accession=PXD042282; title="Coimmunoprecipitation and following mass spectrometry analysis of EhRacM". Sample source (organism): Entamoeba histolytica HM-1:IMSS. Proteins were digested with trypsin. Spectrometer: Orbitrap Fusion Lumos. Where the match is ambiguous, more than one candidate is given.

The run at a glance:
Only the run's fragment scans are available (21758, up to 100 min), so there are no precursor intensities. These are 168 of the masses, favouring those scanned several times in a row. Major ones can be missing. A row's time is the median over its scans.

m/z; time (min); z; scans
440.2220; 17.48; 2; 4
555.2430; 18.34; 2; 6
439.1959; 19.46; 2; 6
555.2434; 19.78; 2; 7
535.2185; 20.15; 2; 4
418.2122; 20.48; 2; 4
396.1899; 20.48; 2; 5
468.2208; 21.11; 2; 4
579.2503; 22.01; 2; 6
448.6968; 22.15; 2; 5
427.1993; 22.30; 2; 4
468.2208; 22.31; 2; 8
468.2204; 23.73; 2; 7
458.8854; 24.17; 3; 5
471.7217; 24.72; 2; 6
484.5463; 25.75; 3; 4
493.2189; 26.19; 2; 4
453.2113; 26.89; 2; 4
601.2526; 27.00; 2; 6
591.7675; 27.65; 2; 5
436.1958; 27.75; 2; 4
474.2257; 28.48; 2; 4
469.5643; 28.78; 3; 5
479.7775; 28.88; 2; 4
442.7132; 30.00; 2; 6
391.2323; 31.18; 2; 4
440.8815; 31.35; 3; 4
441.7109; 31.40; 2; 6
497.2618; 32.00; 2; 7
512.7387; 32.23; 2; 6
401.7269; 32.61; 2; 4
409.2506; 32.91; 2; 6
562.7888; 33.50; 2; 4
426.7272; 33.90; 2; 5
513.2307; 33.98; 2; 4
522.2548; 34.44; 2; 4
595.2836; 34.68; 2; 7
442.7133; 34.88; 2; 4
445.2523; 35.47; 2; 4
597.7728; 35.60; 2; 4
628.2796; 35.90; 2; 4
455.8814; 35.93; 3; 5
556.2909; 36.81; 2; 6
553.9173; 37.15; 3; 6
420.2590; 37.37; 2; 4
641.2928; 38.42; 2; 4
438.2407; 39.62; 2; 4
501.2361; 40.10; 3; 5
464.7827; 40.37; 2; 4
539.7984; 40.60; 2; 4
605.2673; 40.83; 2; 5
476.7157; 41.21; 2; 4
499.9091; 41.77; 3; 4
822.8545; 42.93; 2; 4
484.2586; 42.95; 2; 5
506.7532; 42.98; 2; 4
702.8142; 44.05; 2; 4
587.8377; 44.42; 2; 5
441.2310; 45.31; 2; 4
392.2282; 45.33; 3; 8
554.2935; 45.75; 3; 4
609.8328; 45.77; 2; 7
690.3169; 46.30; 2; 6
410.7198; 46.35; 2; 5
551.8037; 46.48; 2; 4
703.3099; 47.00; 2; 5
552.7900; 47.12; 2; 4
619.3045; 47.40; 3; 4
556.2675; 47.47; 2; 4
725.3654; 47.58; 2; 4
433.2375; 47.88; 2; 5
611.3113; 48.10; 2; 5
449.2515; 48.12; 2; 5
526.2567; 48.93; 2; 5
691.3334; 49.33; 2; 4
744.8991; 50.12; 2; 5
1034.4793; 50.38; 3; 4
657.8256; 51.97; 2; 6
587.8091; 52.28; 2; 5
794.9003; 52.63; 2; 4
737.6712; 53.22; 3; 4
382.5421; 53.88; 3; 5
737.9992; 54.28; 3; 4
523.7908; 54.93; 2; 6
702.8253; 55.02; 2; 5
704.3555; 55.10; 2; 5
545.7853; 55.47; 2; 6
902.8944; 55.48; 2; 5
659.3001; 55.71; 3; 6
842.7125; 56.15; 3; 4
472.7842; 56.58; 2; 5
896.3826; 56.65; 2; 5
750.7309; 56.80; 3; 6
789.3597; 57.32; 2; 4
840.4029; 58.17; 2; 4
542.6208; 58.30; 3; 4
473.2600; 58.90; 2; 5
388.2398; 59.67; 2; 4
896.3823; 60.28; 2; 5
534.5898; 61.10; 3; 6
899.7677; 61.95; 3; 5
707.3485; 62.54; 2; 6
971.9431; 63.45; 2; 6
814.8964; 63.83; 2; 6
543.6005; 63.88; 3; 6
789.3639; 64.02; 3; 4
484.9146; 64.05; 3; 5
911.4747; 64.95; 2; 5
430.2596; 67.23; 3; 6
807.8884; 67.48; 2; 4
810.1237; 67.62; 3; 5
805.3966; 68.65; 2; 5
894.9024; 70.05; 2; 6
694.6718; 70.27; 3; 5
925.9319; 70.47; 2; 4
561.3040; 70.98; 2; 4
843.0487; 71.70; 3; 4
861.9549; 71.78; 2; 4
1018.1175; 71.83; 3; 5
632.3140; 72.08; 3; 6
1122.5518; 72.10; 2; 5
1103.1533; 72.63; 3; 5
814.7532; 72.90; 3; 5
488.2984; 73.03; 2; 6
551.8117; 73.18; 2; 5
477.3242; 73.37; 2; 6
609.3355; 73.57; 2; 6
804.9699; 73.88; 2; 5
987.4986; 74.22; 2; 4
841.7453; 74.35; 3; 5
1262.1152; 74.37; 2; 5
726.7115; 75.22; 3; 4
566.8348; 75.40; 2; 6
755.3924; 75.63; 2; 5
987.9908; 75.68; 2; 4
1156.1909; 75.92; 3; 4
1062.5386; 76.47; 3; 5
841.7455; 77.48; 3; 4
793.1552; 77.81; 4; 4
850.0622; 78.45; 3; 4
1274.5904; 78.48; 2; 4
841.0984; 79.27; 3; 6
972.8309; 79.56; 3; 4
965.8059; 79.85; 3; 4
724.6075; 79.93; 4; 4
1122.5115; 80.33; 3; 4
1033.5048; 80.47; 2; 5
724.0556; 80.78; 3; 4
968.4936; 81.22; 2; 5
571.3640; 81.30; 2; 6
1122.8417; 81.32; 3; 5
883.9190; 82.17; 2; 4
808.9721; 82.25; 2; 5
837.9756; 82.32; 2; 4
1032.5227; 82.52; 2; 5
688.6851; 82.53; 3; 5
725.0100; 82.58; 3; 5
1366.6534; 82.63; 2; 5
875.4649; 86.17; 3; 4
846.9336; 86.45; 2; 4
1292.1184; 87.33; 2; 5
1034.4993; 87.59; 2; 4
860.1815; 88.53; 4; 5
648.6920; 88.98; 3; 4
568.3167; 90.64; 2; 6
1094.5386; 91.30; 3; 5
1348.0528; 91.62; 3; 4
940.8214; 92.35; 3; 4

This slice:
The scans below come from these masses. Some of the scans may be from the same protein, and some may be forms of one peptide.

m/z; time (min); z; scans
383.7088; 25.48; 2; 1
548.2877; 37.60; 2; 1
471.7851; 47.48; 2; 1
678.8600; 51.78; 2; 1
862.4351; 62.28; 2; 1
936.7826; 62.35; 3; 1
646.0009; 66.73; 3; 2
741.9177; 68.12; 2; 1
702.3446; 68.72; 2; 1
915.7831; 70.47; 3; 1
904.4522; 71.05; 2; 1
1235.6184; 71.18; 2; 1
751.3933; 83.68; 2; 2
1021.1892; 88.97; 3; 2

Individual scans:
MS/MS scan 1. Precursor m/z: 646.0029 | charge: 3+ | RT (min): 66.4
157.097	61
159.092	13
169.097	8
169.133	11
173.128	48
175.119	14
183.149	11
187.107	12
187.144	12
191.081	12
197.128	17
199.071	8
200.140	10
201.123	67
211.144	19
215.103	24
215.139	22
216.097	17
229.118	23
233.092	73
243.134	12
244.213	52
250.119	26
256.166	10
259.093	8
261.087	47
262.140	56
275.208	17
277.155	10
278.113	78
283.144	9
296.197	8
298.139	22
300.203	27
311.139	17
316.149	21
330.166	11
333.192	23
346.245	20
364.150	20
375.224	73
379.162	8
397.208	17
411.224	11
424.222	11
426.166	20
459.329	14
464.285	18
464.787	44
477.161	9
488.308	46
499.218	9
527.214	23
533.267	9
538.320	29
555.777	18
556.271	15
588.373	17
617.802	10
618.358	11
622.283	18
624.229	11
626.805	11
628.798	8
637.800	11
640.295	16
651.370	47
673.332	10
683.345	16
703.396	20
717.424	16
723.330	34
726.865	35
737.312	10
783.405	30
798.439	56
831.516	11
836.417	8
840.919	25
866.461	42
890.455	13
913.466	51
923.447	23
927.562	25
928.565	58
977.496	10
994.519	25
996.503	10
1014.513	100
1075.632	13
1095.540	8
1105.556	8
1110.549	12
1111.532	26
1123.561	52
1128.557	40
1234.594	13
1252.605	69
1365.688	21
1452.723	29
Peak assignments: {"157.097": "b2", "256.166": "b3", "275.208": "y2", "298.139": "internal DLS-H2O", "316.149": "internal DLS", "330.166": "internal SLE", "346.245": "y3", "459.329": "y4", "588.373": "y5", "617.802": "y10-H2O++", "626.805": "y10++", "683.345": "y11++", "703.396": "y6", "726.865": "y12++", "783.405": "y13++", "840.919": "y14++", "866.461": "y7", "890.455": "y15++", "977.496": "y8-NH3", "994.519": "y8", "1105.556": "y9-H2O", "1123.561": "y9", "1234.594": "y10-H2O", "1252.605": "y10", "1365.688": "y11", "1452.723": "y12"}
Possible peptides: {"GVVDLSLEEQYDEIAKK": "99%"}
From: Filopodin, putative (EHI_167130, C4LYB3)
Probably mixed in: YNTDFYILDK/2 at m/z 646.31, with y2 262.140, b2 278.113, y3 375.224, b3 379.162, y4 488.308, y5 651.370, y6 798.439, y7 913.466, y8 1014.513, y9 1128.557

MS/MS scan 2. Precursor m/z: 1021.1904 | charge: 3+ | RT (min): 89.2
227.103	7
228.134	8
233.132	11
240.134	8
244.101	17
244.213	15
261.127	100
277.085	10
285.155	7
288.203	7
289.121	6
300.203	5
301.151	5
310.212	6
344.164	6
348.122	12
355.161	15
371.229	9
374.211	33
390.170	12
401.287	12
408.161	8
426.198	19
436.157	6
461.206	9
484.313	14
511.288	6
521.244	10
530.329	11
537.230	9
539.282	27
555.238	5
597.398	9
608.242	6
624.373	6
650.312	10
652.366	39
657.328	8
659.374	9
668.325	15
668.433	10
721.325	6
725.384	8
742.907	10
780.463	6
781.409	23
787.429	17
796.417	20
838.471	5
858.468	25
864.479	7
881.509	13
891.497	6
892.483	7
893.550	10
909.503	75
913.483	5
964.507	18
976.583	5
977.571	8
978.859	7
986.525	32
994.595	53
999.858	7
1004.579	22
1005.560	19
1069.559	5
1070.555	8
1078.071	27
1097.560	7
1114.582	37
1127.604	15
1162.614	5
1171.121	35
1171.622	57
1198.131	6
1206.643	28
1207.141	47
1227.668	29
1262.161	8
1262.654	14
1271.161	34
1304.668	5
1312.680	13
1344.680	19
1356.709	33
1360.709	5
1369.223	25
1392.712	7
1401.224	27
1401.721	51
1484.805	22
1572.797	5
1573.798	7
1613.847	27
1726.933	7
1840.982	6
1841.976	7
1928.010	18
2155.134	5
Peak assignments: {"228.134": "internal NI", "233.132": "a2", "261.127": "b2", "277.085": "internal M(ox)E", "288.203": "y2", "301.151": "internal SVN", "310.212": "b3-CH4SO", "348.122": "internal M(ox)EA", "371.229": "internal IEK", "374.211": "b3", "390.170": "internal LM(ox)E", "401.287": "y3", "408.161": "internal M(ox)LM(ox)", "461.206": "internal LM(ox)EA", "521.244": "b4", "530.329": "y4", "657.328": "b6-CH4SO", "659.374": "y5", "721.325": "b6", "742.907": "y12++", "787.429": "y6", "858.468": "y7", "964.507": "y16++", "986.525": "y8", "999.858": "prec-CH4SO+++", "1069.559": "y18-NH3++", "1070.555": "b10-CH4SO", "1078.071": "y18++", "1097.560": "y9-NH3", "1114.582": "y9", "1127.604": "y19++", "1162.614": "y20-NH3++", "1171.121": "y20++", "1171.622": "y20++ M+1", "1198.131": "y21-NH3++", "1206.643": "y21++", "1207.141": "y21++ M+1", "1227.668": "y10", "1262.161": "y22-H2O++", "1262.654": "y22-NH3++", "1271.161": "y22++", "1312.680": "y23-CH4SO++", "1344.680": "y23++", "1356.709": "y11", "1369.223": "y24-CH4SO++", "1392.712": "y24-NH3++", "1401.224": "y24++", "1401.721": "y24++ M+1", "1484.805": "y12", "1613.847": "y13", "1726.933": "y14", "1840.982": "y15", "1841.976": "y15 M+1", "1928.010": "y16", "2155.134": "y18"}
Possible peptides: {"IM(ox)LM(ox)EASVNISNIEKELQQAQEELLR": "99%"}
From: Filopodin, putative (EHI_167130, C4LYB3)

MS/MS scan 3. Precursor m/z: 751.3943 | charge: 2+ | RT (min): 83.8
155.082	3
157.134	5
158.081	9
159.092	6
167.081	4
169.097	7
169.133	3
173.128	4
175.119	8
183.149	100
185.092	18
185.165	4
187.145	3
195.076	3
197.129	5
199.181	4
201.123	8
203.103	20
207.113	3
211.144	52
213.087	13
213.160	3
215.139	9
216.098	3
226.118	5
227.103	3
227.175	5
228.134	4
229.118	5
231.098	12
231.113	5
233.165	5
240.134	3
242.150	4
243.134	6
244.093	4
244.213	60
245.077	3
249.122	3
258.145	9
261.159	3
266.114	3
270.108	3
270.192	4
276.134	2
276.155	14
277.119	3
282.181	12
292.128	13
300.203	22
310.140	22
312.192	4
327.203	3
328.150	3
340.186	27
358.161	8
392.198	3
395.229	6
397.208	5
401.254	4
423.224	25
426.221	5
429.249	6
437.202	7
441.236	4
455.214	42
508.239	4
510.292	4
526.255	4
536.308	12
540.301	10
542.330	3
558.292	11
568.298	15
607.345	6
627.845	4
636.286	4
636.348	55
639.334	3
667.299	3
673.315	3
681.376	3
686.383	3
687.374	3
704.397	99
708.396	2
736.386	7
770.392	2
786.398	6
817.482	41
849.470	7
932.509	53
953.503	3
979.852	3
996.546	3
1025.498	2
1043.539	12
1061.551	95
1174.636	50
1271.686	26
Peak assignments: {"169.097": "internal PA", "183.149": "internal PL-CO", "201.123": "internal DL-CO", "203.103": "a2", "211.144": "internal PL", "213.087": "b2-H2O", "215.139": "internal LE-CO", "229.118": "internal DL", "231.098": "b2", "233.165": "internal LF-CO", "243.134": "internal LE", "245.077": "internal ED", "249.122": "internal FE-CO", "258.145": "y2-H2O", "261.159": "internal LF", "276.155": "y2", "277.119": "internal FE", "282.181": "internal LPA", "310.140": "b3-H2O", "312.192": "internal TPL", "328.150": "b3", "340.186": "internal PLE", "358.161": "internal LED", "397.208": "internal DLPA", "423.224": "y3", "429.249": "internal PALF", "441.236": "b4", "455.214": "internal PLED", "536.308": "y4", "558.292": "internal PALFE", "568.298": "internal PLEDL", "607.345": "y5", "636.348": "y11++", "667.299": "b6-H2O", "686.383": "y6-H2O", "687.374": "y6-NH3", "704.397": "y6", "817.482": "y7", "932.509": "y8", "1043.539": "y9-H2O", "1061.551": "y9", "1174.636": "y10", "1271.686": "y11"}
Possible peptides: {"ETPLEDLPALFEK": "99%"}
From: Filopodin, putative (EHI_167130, C4LYB3)

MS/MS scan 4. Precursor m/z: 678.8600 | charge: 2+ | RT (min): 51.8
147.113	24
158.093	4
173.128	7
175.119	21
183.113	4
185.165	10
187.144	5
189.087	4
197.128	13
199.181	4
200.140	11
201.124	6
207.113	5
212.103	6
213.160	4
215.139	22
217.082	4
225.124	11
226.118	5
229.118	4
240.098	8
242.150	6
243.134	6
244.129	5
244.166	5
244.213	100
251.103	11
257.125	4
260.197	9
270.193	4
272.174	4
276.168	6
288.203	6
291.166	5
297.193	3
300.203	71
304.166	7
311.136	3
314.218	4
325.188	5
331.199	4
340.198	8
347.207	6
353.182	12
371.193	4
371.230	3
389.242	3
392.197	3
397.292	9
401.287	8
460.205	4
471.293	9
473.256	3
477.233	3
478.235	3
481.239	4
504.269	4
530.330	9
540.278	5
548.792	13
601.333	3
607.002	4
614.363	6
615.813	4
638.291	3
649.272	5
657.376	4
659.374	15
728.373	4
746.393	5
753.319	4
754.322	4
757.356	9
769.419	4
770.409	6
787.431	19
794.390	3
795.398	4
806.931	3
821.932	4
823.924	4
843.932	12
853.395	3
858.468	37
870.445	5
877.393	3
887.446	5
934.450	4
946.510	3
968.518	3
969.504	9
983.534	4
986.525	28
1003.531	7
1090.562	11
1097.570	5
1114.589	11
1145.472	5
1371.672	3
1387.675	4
Compared with scan 2, this peptide measures about 1704.84 Da lighter. The peaks in common include scan 2's y2, y3, y4, y5, y6, y7, y8 and y9.
Peak assignments: {"158.093": "y1-NH3", "175.119": "y1", "215.139": "a2", "225.124": "b2-H2O", "243.134": "b2", "270.193": "y2-H2O", "288.203": "y2", "353.182": "b3-H2O", "371.193": "b3", "401.287": "y3", "481.239": "b4-H2O", "530.330": "y4", "548.792": "y9-H2O++", "659.374": "y5", "769.419": "y6-H2O", "770.409": "y6-NH3", "787.431": "y6", "858.468": "y7", "968.518": "y8-H2O", "969.504": "y8-NH3", "986.525": "y8", "1114.589": "y9"}
Possible peptides: {"ELQQAQEELLR": "99%"}
From: Filopodin, putative (EHI_167130, C4LYB3)

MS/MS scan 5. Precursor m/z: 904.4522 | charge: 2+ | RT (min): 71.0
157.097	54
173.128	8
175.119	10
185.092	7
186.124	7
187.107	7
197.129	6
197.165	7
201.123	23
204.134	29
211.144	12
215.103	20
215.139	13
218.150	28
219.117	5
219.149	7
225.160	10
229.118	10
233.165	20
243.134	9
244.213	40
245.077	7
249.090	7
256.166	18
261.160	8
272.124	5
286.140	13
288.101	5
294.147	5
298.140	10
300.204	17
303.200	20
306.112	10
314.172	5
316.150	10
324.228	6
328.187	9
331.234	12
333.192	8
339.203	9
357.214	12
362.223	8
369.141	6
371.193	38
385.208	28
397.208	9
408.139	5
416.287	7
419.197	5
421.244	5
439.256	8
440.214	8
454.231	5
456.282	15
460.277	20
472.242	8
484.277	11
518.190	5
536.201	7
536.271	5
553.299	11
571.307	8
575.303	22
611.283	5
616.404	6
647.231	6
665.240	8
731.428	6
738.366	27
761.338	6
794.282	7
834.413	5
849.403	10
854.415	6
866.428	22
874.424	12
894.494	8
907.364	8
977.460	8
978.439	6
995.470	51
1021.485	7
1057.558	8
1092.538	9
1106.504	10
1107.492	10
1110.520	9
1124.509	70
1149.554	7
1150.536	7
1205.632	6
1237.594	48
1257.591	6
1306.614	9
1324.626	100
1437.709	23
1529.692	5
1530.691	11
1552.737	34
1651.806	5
Relative to scan 1, this peptide measures about 128.10 Da lighter. Shared peaks include scan 1's b2 and b3. Moved by the same mass: that scan's y3 to 218.150 (y2 here), y4 to 331.234 (y3 here), y5 to 460.277 (y4 here), y6 to 575.303 (y5 here), y7 to 738.366 (y6 here).
Peak assignments: {"157.097": "b2", "187.107": "internal VD-CO", "201.123": "y2-NH3", "215.103": "internal VD", "215.139": "internal LE-CO", "218.150": "y2", "229.118": "internal DL", "243.134": "internal LE", "245.077": "internal DE", "256.166": "b3", "298.140": "internal DLS-H2O", "314.172": "internal VVD", "316.150": "internal DLS", "328.187": "internal VDL", "331.234": "y3", "371.193": "b4", "408.139": "internal YDE", "456.282": "a5", "460.277": "y4", "484.277": "b5", "536.201": "internal EQYD", "553.299": "b6-H2O", "571.307": "b6", "575.303": "y5", "738.366": "y6", "849.403": "y7-NH3", "866.428": "y7", "977.460": "y8-H2O", "978.439": "y8-NH3", "995.470": "y8", "1106.504": "y9-H2O", "1107.492": "y9-NH3", "1124.509": "y9", "1237.594": "y10", "1306.614": "y11-H2O", "1324.626": "y11", "1437.709": "y12", "1552.737": "y13", "1651.806": "y14"}
Possible peptides: {"GVVDLSLEEQYDEIAK": "99%"}
From: Filopodin, putative (EHI_167130, C4LYB3)

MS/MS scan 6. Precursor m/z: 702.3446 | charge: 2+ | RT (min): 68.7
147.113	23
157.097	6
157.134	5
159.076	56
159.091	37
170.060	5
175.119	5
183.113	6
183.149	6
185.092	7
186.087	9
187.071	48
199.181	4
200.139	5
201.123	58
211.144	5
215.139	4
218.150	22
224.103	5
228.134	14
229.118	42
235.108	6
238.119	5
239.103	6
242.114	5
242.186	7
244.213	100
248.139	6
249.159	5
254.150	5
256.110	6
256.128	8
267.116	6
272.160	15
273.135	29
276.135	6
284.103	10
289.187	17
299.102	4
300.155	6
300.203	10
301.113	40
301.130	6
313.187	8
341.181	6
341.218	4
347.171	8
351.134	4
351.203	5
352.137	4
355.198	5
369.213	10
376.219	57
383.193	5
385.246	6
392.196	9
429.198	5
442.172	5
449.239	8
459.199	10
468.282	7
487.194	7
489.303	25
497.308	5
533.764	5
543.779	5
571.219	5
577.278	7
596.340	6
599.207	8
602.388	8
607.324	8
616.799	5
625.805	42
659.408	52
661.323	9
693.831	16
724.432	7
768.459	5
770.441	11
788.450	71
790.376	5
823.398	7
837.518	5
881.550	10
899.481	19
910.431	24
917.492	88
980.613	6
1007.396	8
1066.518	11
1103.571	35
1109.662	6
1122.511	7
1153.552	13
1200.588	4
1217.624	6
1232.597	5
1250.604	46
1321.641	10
Peak assignments: {"147.113": "y1", "159.076": "a2", "159.091": "imm W", "186.087": "internal AN", "187.071": "b2", "200.139": "y2-H2O", "201.123": "y2-NH3", "218.150": "y2", "272.160": "y3-NH3", "273.135": "internal NW-CO", "289.187": "y3", "300.155": "internal EGL", "301.113": "b3", "301.130": "internal NW", "376.219": "y4", "385.246": "internal LISA", "429.198": "internal EEGL", "459.199": "a4", "487.194": "b4", "489.303": "y5", "543.779": "y10-NH3++", "599.207": "b5-NH3", "602.388": "y6", "659.408": "y7", "693.831": "prec-NH3++", "770.441": "y8-H2O", "788.450": "y8", "899.481": "y9-H2O", "917.492": "y9", "1103.571": "y10", "1200.588": "y11-NH3", "1217.624": "y11"}
Possible peptides: {"DANWEEGLISAAK": "99%"}
From: Filopodin, putative (EHI_167130, C4LYB3)

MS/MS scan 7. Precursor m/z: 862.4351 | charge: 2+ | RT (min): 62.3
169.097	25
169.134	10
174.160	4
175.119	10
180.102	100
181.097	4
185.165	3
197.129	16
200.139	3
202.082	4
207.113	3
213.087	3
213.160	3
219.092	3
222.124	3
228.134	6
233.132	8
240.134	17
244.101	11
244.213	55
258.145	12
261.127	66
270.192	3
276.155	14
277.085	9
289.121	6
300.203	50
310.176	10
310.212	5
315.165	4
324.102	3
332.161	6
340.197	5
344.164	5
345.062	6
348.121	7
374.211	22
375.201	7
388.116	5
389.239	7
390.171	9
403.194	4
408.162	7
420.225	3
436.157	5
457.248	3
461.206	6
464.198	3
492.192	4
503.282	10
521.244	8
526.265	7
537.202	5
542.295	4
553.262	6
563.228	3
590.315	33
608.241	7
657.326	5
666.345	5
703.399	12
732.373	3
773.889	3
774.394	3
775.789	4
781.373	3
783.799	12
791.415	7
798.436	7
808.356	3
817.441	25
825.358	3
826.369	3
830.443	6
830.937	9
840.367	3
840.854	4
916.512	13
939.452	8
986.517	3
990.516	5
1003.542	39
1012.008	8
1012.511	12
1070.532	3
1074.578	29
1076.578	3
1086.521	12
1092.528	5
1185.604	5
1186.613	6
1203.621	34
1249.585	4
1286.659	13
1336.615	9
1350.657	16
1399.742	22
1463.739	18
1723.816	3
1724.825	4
Against scan 2, the neutral mass is about 1337.69 Da lighter. Shared peaks include that scan's b2, b3 and b4. Moved by the same mass: that scan's y13 to 276.155 (y2 here), y14 to 389.239 (y3 here), y15 to 503.282 (y4 here), y16 to 590.315 (y5 here), y18 to 817.441 (y7 here).
Peak assignments: {"197.129": "b2-CH4SO", "233.132": "a2", "258.145": "y2-H2O", "261.127": "b2", "276.155": "y2", "310.212": "b3-CH4SO", "315.165": "internal NIS", "348.121": "internal M(ox)EA", "374.211": "b3", "389.239": "y3", "390.171": "internal LM(ox)E", "408.162": "internal M(ox)LM(ox)", "457.248": "b4-CH4SO", "461.206": "internal LM(ox)EA", "503.282": "y4", "521.244": "b4", "537.202": "internal M(ox)LM(ox)E", "590.315": "y5", "657.326": "b6-CH4SO", "703.399": "y6", "732.373": "y13++", "808.356": "b7", "817.441": "y7", "916.512": "y8", "986.517": "y9-NH3", "1003.542": "y9", "1074.578": "y10", "1185.604": "y11-H2O", "1186.613": "y11-H2O M+1", "1203.621": "y11", "1286.659": "y12-CH4SO", "1350.657": "y12", "1399.742": "y13-CH4SO", "1463.739": "y13"}
Possible peptides: {"IM(ox)LM(ox)EASVNISNIEK": "99%"}
From: Filopodin, putative (EHI_167130, C4LYB3)

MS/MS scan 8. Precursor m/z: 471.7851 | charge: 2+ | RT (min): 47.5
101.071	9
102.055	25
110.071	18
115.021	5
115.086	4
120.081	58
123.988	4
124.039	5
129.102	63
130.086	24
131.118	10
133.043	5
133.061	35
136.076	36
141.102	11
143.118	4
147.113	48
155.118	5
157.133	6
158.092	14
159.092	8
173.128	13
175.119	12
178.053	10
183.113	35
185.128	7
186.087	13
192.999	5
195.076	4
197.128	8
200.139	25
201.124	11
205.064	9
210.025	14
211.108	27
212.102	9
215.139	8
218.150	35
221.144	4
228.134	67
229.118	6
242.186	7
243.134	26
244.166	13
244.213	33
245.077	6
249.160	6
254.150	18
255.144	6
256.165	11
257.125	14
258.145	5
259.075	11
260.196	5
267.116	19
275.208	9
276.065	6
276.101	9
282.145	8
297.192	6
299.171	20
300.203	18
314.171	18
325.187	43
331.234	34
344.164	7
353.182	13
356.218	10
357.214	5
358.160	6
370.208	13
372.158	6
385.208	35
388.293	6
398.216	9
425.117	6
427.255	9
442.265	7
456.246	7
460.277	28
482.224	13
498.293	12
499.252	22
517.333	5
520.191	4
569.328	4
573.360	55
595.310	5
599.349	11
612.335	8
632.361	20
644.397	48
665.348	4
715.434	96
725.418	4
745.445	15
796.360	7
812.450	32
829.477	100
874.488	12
Peak assignments: {"102.055": "imm E", "129.102": "y1-H2O", "130.086": "y1-NH3", "147.113": "y1", "157.133": "internal AL-CO", "158.092": "internal NA-CO", "185.128": "internal AL", "186.087": "internal NA", "200.139": "a2", "201.124": "y2-NH3", "211.108": "b2-NH3", "215.139": "internal LE-CO", "218.150": "y2", "228.134": "b2", "243.134": "internal LE", "256.165": "internal AAL", "257.125": "internal NAA", "282.145": "b3-NH3", "299.171": "b3", "314.171": "internal ALE", "331.234": "y3", "353.182": "b4-NH3", "356.218": "internal LEI", "370.208": "b4", "385.208": "internal AALE", "427.255": "internal ALEI", "442.265": "y4-H2O", "460.277": "y4", "573.360": "y5", "595.310": "b6-NH3", "612.335": "b6", "644.397": "y6", "715.434": "y7", "725.418": "b7", "812.450": "y8-NH3", "829.477": "y8"}
Possible peptides: {"INAALEIAK": "99%"}
From: Filopodin, putative (EHI_167130, C4LYB3)

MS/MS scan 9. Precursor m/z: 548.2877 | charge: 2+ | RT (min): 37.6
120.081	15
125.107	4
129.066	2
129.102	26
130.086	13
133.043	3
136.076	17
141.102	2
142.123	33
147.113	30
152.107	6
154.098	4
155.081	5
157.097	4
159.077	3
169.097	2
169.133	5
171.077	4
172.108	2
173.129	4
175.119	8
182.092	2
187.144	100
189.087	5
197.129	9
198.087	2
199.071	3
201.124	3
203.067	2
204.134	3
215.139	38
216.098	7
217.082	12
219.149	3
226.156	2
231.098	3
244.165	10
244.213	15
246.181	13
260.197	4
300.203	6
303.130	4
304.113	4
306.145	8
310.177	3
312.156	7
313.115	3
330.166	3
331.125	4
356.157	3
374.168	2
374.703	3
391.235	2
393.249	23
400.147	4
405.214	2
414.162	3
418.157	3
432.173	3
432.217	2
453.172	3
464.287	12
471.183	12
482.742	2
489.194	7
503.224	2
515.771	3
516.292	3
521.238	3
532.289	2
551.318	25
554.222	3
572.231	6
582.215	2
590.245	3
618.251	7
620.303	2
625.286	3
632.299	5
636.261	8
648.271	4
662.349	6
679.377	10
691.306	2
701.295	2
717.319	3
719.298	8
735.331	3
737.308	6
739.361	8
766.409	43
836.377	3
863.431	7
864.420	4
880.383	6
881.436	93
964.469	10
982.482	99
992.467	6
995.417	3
Peak assignments: {"120.081": "imm F", "129.102": "y1-H2O", "130.086": "y1-NH3", "147.113": "y1", "159.077": "internal SA", "187.144": "a2", "189.087": "internal TD-CO", "197.129": "b2-H2O", "198.087": "internal SQ-H2O", "199.071": "internal TD-H2O", "203.067": "internal DS", "215.139": "b2", "216.098": "internal SQ", "217.082": "internal TD", "246.181": "y2", "303.130": "internal SQS", "304.113": "internal TDS", "306.145": "internal SAF", "312.156": "b3-H2O", "313.115": "internal DSQ-H2O", "330.166": "b3", "331.125": "internal DSQ", "374.168": "internal SQSA", "374.703": "y7-H2O++", "393.249": "y3", "405.214": "internal SAFV", "418.157": "internal DSQS", "432.173": "internal TDSQ", "432.217": "y8-H2O++", "464.287": "y4", "482.742": "y9-H2O++", "551.318": "y5", "662.349": "y6-NH3", "679.377": "y6", "766.409": "y7", "863.431": "y8-H2O", "881.436": "y8", "964.469": "y9-H2O", "982.482": "y9"}
Possible peptides: {"ITDSQSAFVK": "99%"}
From: Filopodin, putative (EHI_167130, C4LYB3)

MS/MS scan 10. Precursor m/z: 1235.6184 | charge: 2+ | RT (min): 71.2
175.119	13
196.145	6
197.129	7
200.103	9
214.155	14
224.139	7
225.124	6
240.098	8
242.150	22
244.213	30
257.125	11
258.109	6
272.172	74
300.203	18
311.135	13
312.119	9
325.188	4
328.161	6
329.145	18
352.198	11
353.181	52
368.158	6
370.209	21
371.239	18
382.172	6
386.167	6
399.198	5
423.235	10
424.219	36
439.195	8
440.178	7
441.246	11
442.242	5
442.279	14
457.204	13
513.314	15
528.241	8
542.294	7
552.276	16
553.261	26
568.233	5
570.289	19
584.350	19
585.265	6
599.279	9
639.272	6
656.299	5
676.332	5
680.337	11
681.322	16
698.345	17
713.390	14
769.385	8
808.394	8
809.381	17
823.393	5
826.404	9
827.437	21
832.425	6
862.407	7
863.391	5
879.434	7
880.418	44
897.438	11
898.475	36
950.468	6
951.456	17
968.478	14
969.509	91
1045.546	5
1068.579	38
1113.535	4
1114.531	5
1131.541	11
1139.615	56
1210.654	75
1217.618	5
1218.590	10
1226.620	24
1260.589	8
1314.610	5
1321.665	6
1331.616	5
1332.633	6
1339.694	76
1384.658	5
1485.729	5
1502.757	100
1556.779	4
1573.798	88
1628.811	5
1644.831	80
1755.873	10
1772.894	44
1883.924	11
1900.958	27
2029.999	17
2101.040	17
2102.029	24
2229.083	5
Peak assignments: {"175.119": "y1", "197.129": "internal VP", "200.103": "internal QA", "214.155": "a2", "224.139": "b2-H2O", "225.124": "b2-NH3", "240.098": "internal EQ-H2O", "242.150": "b2", "257.125": "internal QQ", "258.109": "internal EQ", "272.172": "y2", "311.135": "internal QAE-H2O", "328.161": "internal QQA", "329.145": "internal QAE", "352.198": "b3-H2O", "353.181": "b3-NH3", "368.158": "internal EQQ-H2O", "370.209": "b3", "371.239": "y3", "386.167": "internal EQQ", "399.198": "internal QQAA", "423.235": "b4-H2O", "424.219": "b4-NH3", "441.246": "b4", "442.279": "y4", "457.204": "internal QAEQ", "513.314": "y5", "542.294": "a5", "552.276": "b5-H2O", "553.261": "b5-NH3", "570.289": "b5", "584.350": "y6", "680.337": "b6-H2O", "681.322": "b6-NH3", "698.345": "b6", "713.390": "y7", "808.394": "b7-H2O", "809.381": "b7-NH3", "826.404": "b7", "827.437": "y8", "879.434": "b8-H2O", "880.418": "b8-NH3", "897.438": "b8", "898.475": "y9", "950.468": "b9-H2O", "951.456": "b9-NH3", "968.478": "b9", "969.509": "y10", "1068.579": "y11", "1113.535": "b10-H2O", "1114.531": "b10-H2O M+1", "1131.541": "b10", "1139.615": "y12", "1210.654": "y13", "1226.620": "prec-H2O++", "1260.589": "b11", "1331.616": "b12", "1339.694": "y14", "1384.658": "b13-H2O", "1485.729": "y15-NH3", "1502.757": "y15", "1556.779": "y16-NH3", "1573.798": "y16", "1644.831": "y17", "1755.873": "y18-NH3", "1772.894": "y18", "1883.924": "y19-NH3", "1900.958": "y19", "2029.999": "y20", "2101.040": "y21", "2102.029": "y21 M+1", "2229.083": "y22"}
Possible peptides: {"QLQAEQQAAYEAAVAANEAAAVPR": "99%"}
From: Filopodin, putative (EHI_167130, C4LYB3)

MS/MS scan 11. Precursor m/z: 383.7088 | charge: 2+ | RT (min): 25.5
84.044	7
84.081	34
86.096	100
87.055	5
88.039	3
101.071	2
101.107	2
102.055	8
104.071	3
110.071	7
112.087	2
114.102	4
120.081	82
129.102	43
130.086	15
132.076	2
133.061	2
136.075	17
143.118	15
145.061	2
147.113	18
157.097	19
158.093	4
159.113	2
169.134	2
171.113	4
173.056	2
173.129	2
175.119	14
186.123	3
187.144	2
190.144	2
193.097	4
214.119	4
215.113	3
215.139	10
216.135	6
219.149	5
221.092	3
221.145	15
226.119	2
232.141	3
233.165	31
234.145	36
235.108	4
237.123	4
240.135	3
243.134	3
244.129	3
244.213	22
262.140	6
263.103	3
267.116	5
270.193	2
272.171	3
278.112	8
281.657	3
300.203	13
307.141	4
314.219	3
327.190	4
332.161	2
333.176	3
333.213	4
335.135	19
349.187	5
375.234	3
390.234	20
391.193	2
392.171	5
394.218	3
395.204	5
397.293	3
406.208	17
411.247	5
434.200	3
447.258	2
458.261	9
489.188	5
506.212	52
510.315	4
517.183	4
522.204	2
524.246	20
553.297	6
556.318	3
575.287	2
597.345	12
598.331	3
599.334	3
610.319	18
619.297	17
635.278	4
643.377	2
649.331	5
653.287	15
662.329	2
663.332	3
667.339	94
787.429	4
Peak assignments: {"84.081": "imm K-NH3", "101.107": "imm K", "129.102": "a2", "130.086": "y1-NH3", "136.075": "imm Y", "147.113": "y1", "157.097": "b2", "186.123": "a3", "214.119": "b3", "216.135": "y2-H2O", "226.119": "internal GVS-H2O", "234.145": "y2", "244.129": "internal GVS", "278.112": "internal GGY", "333.213": "y3", "335.135": "internal GGYG", "390.234": "y4", "406.208": "a5", "434.200": "b5", "553.297": "y5", "610.319": "y6", "649.331": "y7-H2O", "667.339": "y7"}
Possible peptides: {"VGGYGVSK": "99%"}
From: Filopodin, putative (EHI_167130, C4LYB3)

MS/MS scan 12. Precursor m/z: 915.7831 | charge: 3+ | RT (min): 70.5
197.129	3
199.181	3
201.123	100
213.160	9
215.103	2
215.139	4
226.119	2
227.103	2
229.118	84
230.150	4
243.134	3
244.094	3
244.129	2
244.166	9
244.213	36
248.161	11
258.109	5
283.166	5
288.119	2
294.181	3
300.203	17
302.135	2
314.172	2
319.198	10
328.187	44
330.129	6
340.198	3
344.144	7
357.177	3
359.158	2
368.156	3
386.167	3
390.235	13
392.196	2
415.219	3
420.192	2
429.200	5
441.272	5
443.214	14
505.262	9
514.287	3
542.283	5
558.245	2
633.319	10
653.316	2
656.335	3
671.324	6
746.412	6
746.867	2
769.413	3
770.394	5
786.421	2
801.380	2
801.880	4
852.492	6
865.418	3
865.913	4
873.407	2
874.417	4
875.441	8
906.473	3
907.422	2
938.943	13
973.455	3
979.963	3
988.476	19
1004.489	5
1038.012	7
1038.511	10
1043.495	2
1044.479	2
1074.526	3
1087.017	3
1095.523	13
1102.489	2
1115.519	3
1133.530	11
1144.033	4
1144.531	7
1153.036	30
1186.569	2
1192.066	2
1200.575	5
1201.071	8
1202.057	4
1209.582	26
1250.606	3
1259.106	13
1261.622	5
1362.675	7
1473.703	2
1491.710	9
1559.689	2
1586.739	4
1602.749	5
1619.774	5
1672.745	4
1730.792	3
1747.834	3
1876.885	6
Peak assignments: {"201.123": "a2", "213.160": "internal IV", "215.103": "internal DV", "215.139": "internal EI-CO", "229.118": "b2", "230.150": "y2-H2O", "243.134": "internal EI", "244.094": "internal QD", "244.129": "y5-H2O++", "248.161": "y2", "258.109": "internal EQ", "314.172": "internal DVV", "319.198": "y3", "328.187": "b3", "330.129": "internal DDV", "344.144": "internal LDD", "357.177": "internal VEQ", "359.158": "internal QET", "368.156": "internal EQQ-H2O", "386.167": "internal EQQ", "390.235": "y4", "429.200": "internal DDVV", "441.272": "b4", "443.214": "internal VLDD", "505.262": "y5", "633.319": "y6", "653.316": "b6-H2O", "671.324": "b6", "770.394": "b7", "801.380": "y14-H2O++", "801.880": "y14-NH3++", "865.418": "y15-H2O++", "865.913": "y15-NH3++", "874.417": "y15++", "875.441": "y8", "938.943": "y16++", "979.963": "y17-NH3++", "988.476": "y17++", "1004.489": "y9", "1038.012": "y18++", "1038.511": "y18++ M+1", "1087.017": "y19-NH3++", "1095.523": "y19++", "1115.519": "y10-H2O", "1133.530": "y10", "1144.033": "y20-H2O++", "1144.531": "y20-NH3++", "1153.036": "y20++", "1200.575": "y21-H2O++", "1201.071": "y21-NH3++", "1209.582": "y21++", "1250.606": "y22-NH3++", "1259.106": "y22++", "1261.622": "y11", "1362.675": "y12", "1473.703": "y13-H2O", "1491.710": "y13", "1602.749": "y14-NH3", "1619.774": "y14", "1730.792": "y15-NH3", "1747.834": "y15", "1876.885": "y16"}
Possible peptides: {"DIVLDDVVEQQETKEEEIQDAATK": "99%"}
From: Filopodin, putative (EHI_167130, C4LYB3)

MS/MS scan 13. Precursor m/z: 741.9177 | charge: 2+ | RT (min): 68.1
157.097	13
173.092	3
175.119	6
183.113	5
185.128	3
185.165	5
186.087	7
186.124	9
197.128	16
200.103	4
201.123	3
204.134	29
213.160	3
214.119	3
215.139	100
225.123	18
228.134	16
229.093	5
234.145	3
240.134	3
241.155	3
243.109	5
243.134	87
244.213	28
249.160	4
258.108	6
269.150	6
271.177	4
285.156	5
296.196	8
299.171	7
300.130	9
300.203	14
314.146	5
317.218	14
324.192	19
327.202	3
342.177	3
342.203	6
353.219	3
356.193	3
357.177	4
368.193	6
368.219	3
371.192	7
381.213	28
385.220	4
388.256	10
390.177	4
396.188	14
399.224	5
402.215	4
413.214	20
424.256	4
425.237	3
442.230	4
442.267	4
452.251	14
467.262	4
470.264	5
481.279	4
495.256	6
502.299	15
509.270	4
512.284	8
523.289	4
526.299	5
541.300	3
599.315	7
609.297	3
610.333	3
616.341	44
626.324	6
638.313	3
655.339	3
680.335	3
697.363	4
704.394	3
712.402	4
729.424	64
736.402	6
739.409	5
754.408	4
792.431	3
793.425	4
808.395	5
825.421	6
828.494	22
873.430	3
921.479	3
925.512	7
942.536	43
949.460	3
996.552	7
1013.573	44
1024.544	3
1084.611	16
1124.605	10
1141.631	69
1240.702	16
Peak assignments: {"157.097": "internal VG", "185.128": "internal AL", "185.165": "internal LV-CO", "186.087": "internal AN", "186.124": "y2-H2O", "200.103": "internal GAA", "204.134": "y2", "213.160": "internal LV", "214.119": "internal NV", "215.139": "a2", "225.123": "b2-H2O", "228.134": "internal IN", "229.093": "internal NN", "243.134": "b2", "285.156": "internal ANV", "299.171": "internal NAL", "300.130": "internal NNA", "314.146": "internal GAAN", "317.218": "y3", "324.192": "b3-H2O", "327.202": "internal NVI", "342.177": "internal INN", "342.203": "b3", "356.193": "internal AANV", "381.213": "b4-H2O", "388.256": "y4", "399.224": "b4", "413.214": "internal INNA", "442.267": "a5", "452.251": "b5-H2O", "470.264": "b5", "502.299": "y5", "523.289": "b6-H2O", "541.300": "b6", "599.315": "y6-NH3", "616.341": "y6", "638.313": "b7-NH3", "655.339": "b7", "712.402": "y7-NH3", "729.424": "y7", "736.402": "b8-H2O", "754.408": "b8", "828.494": "y8", "925.512": "y9-NH3", "942.536": "y9", "996.552": "y10-NH3", "1013.573": "y10", "1084.611": "y11", "1124.605": "y12-NH3", "1141.631": "y12", "1240.702": "y13"}
Possible peptides: {"ELVGAANVINNALGK": "99%"}
From: Filopodin, putative (EHI_167130, C4LYB3)

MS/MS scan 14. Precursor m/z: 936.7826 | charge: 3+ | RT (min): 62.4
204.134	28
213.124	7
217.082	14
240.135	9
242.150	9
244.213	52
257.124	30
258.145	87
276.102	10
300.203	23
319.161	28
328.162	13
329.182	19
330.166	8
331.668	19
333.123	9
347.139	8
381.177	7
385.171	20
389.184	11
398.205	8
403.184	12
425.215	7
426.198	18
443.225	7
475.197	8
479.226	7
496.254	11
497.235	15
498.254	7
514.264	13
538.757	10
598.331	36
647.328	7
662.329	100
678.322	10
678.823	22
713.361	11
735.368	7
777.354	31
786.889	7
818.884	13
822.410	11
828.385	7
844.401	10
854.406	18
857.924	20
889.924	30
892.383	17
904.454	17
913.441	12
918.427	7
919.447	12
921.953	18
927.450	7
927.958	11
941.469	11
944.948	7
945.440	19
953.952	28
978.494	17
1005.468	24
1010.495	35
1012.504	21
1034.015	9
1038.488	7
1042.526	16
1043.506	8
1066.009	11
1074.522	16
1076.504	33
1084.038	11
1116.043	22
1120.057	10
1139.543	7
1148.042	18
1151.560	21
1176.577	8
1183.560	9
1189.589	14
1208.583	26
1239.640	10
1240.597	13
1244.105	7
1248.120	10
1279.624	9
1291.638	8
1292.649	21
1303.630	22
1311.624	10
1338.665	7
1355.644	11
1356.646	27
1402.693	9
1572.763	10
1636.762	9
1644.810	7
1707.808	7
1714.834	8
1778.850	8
Peak assignments: {"240.135": "b3-H2O", "242.150": "internal VAA", "257.124": "internal AAN", "258.145": "b3", "328.162": "internal AANA", "329.182": "b4", "331.668": "y5++", "389.184": "y6++", "425.215": "b5-H2O", "426.198": "b5-NH3", "443.225": "b5", "496.254": "b6-H2O", "497.235": "b6-NH3", "514.264": "b6", "538.757": "y9++", "598.331": "y5-CH4SO", "662.329": "y5", "713.361": "y6-CH4SO", "777.354": "y6", "828.385": "y7-CH4SO", "892.383": "y7", "941.469": "y8-CH4SO", "1005.468": "y8", "1012.504": "y9-CH4SO", "1076.504": "y9", "1116.043": "y20-CH4SO++", "1139.543": "b12-NH3", "1148.042": "y20++", "1151.560": "y21-CH4SO++", "1183.560": "y21++", "1189.589": "y10", "1239.640": "y11-CH4SO", "1279.624": "y24-CH4SO++", "1303.630": "y11", "1311.624": "y24++", "1402.693": "y12", "1714.834": "b17-H2O"}
Possible peptides: {"SVAANAMQLQAASM(diox)VNLALDDPM(ox)RDK": "45%", "SVAANAM(diox)QLQAASMVNLALDDPM(ox)RDK": "40%"}
From: Filopodin, putative (EHI_167130, C4LYB3)

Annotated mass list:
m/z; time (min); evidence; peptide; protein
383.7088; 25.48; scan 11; VGGYGVSK; Filopodin, putative (C4LYB3)
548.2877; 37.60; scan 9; ITDSQSAFVK; Filopodin, putative (C4LYB3)
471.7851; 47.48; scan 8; INAALEIAK; Filopodin, putative (C4LYB3)
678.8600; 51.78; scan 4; ELQQAQEELLR; Filopodin, putative (C4LYB3)
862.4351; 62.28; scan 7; IM(ox)LM(ox)EASVNISNIEK; Filopodin, putative (C4LYB3)
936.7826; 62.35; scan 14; SVAANAMQLQAASM(diox)VNLALDDPM(ox)RDK (site uncertain); Filopodin, putative (C4LYB3)
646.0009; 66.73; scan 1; GVVDLSLEEQYDEIAKK; Filopodin, putative (C4LYB3)
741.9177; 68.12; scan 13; ELVGAANVINNALGK; Filopodin, putative (C4LYB3)
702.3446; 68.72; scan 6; DANWEEGLISAAK; Filopodin, putative (C4LYB3)
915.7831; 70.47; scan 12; DIVLDDVVEQQETKEEEIQDAATK; Filopodin, putative (C4LYB3)
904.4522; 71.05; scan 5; GVVDLSLEEQYDEIAK; Filopodin, putative (C4LYB3)
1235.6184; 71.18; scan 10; QLQAEQQAAYEAAVAANEAAAVPR; Filopodin, putative (C4LYB3)
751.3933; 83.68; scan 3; ETPLEDLPALFEK; Filopodin, putative (C4LYB3)
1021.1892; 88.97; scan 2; IM(ox)LM(ox)EASVNISNIEKELQQAQEELLR; Filopodin, putative (C4LYB3)

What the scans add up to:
- Scans 1, 2, 3, 4, 5, 6, 7, 8, 9, 10, 11, 12, 13 and 14: 14 peptides of Filopodin, putative (EHI_167130, C4LYB3). These scans cover residues 1045-1057, 1098-1114, 1131-1178, 1187-1210, 1267-1279, 1312-1337, 1345-1354, 1379-1404 and 1438-1445 of its 1623 residues.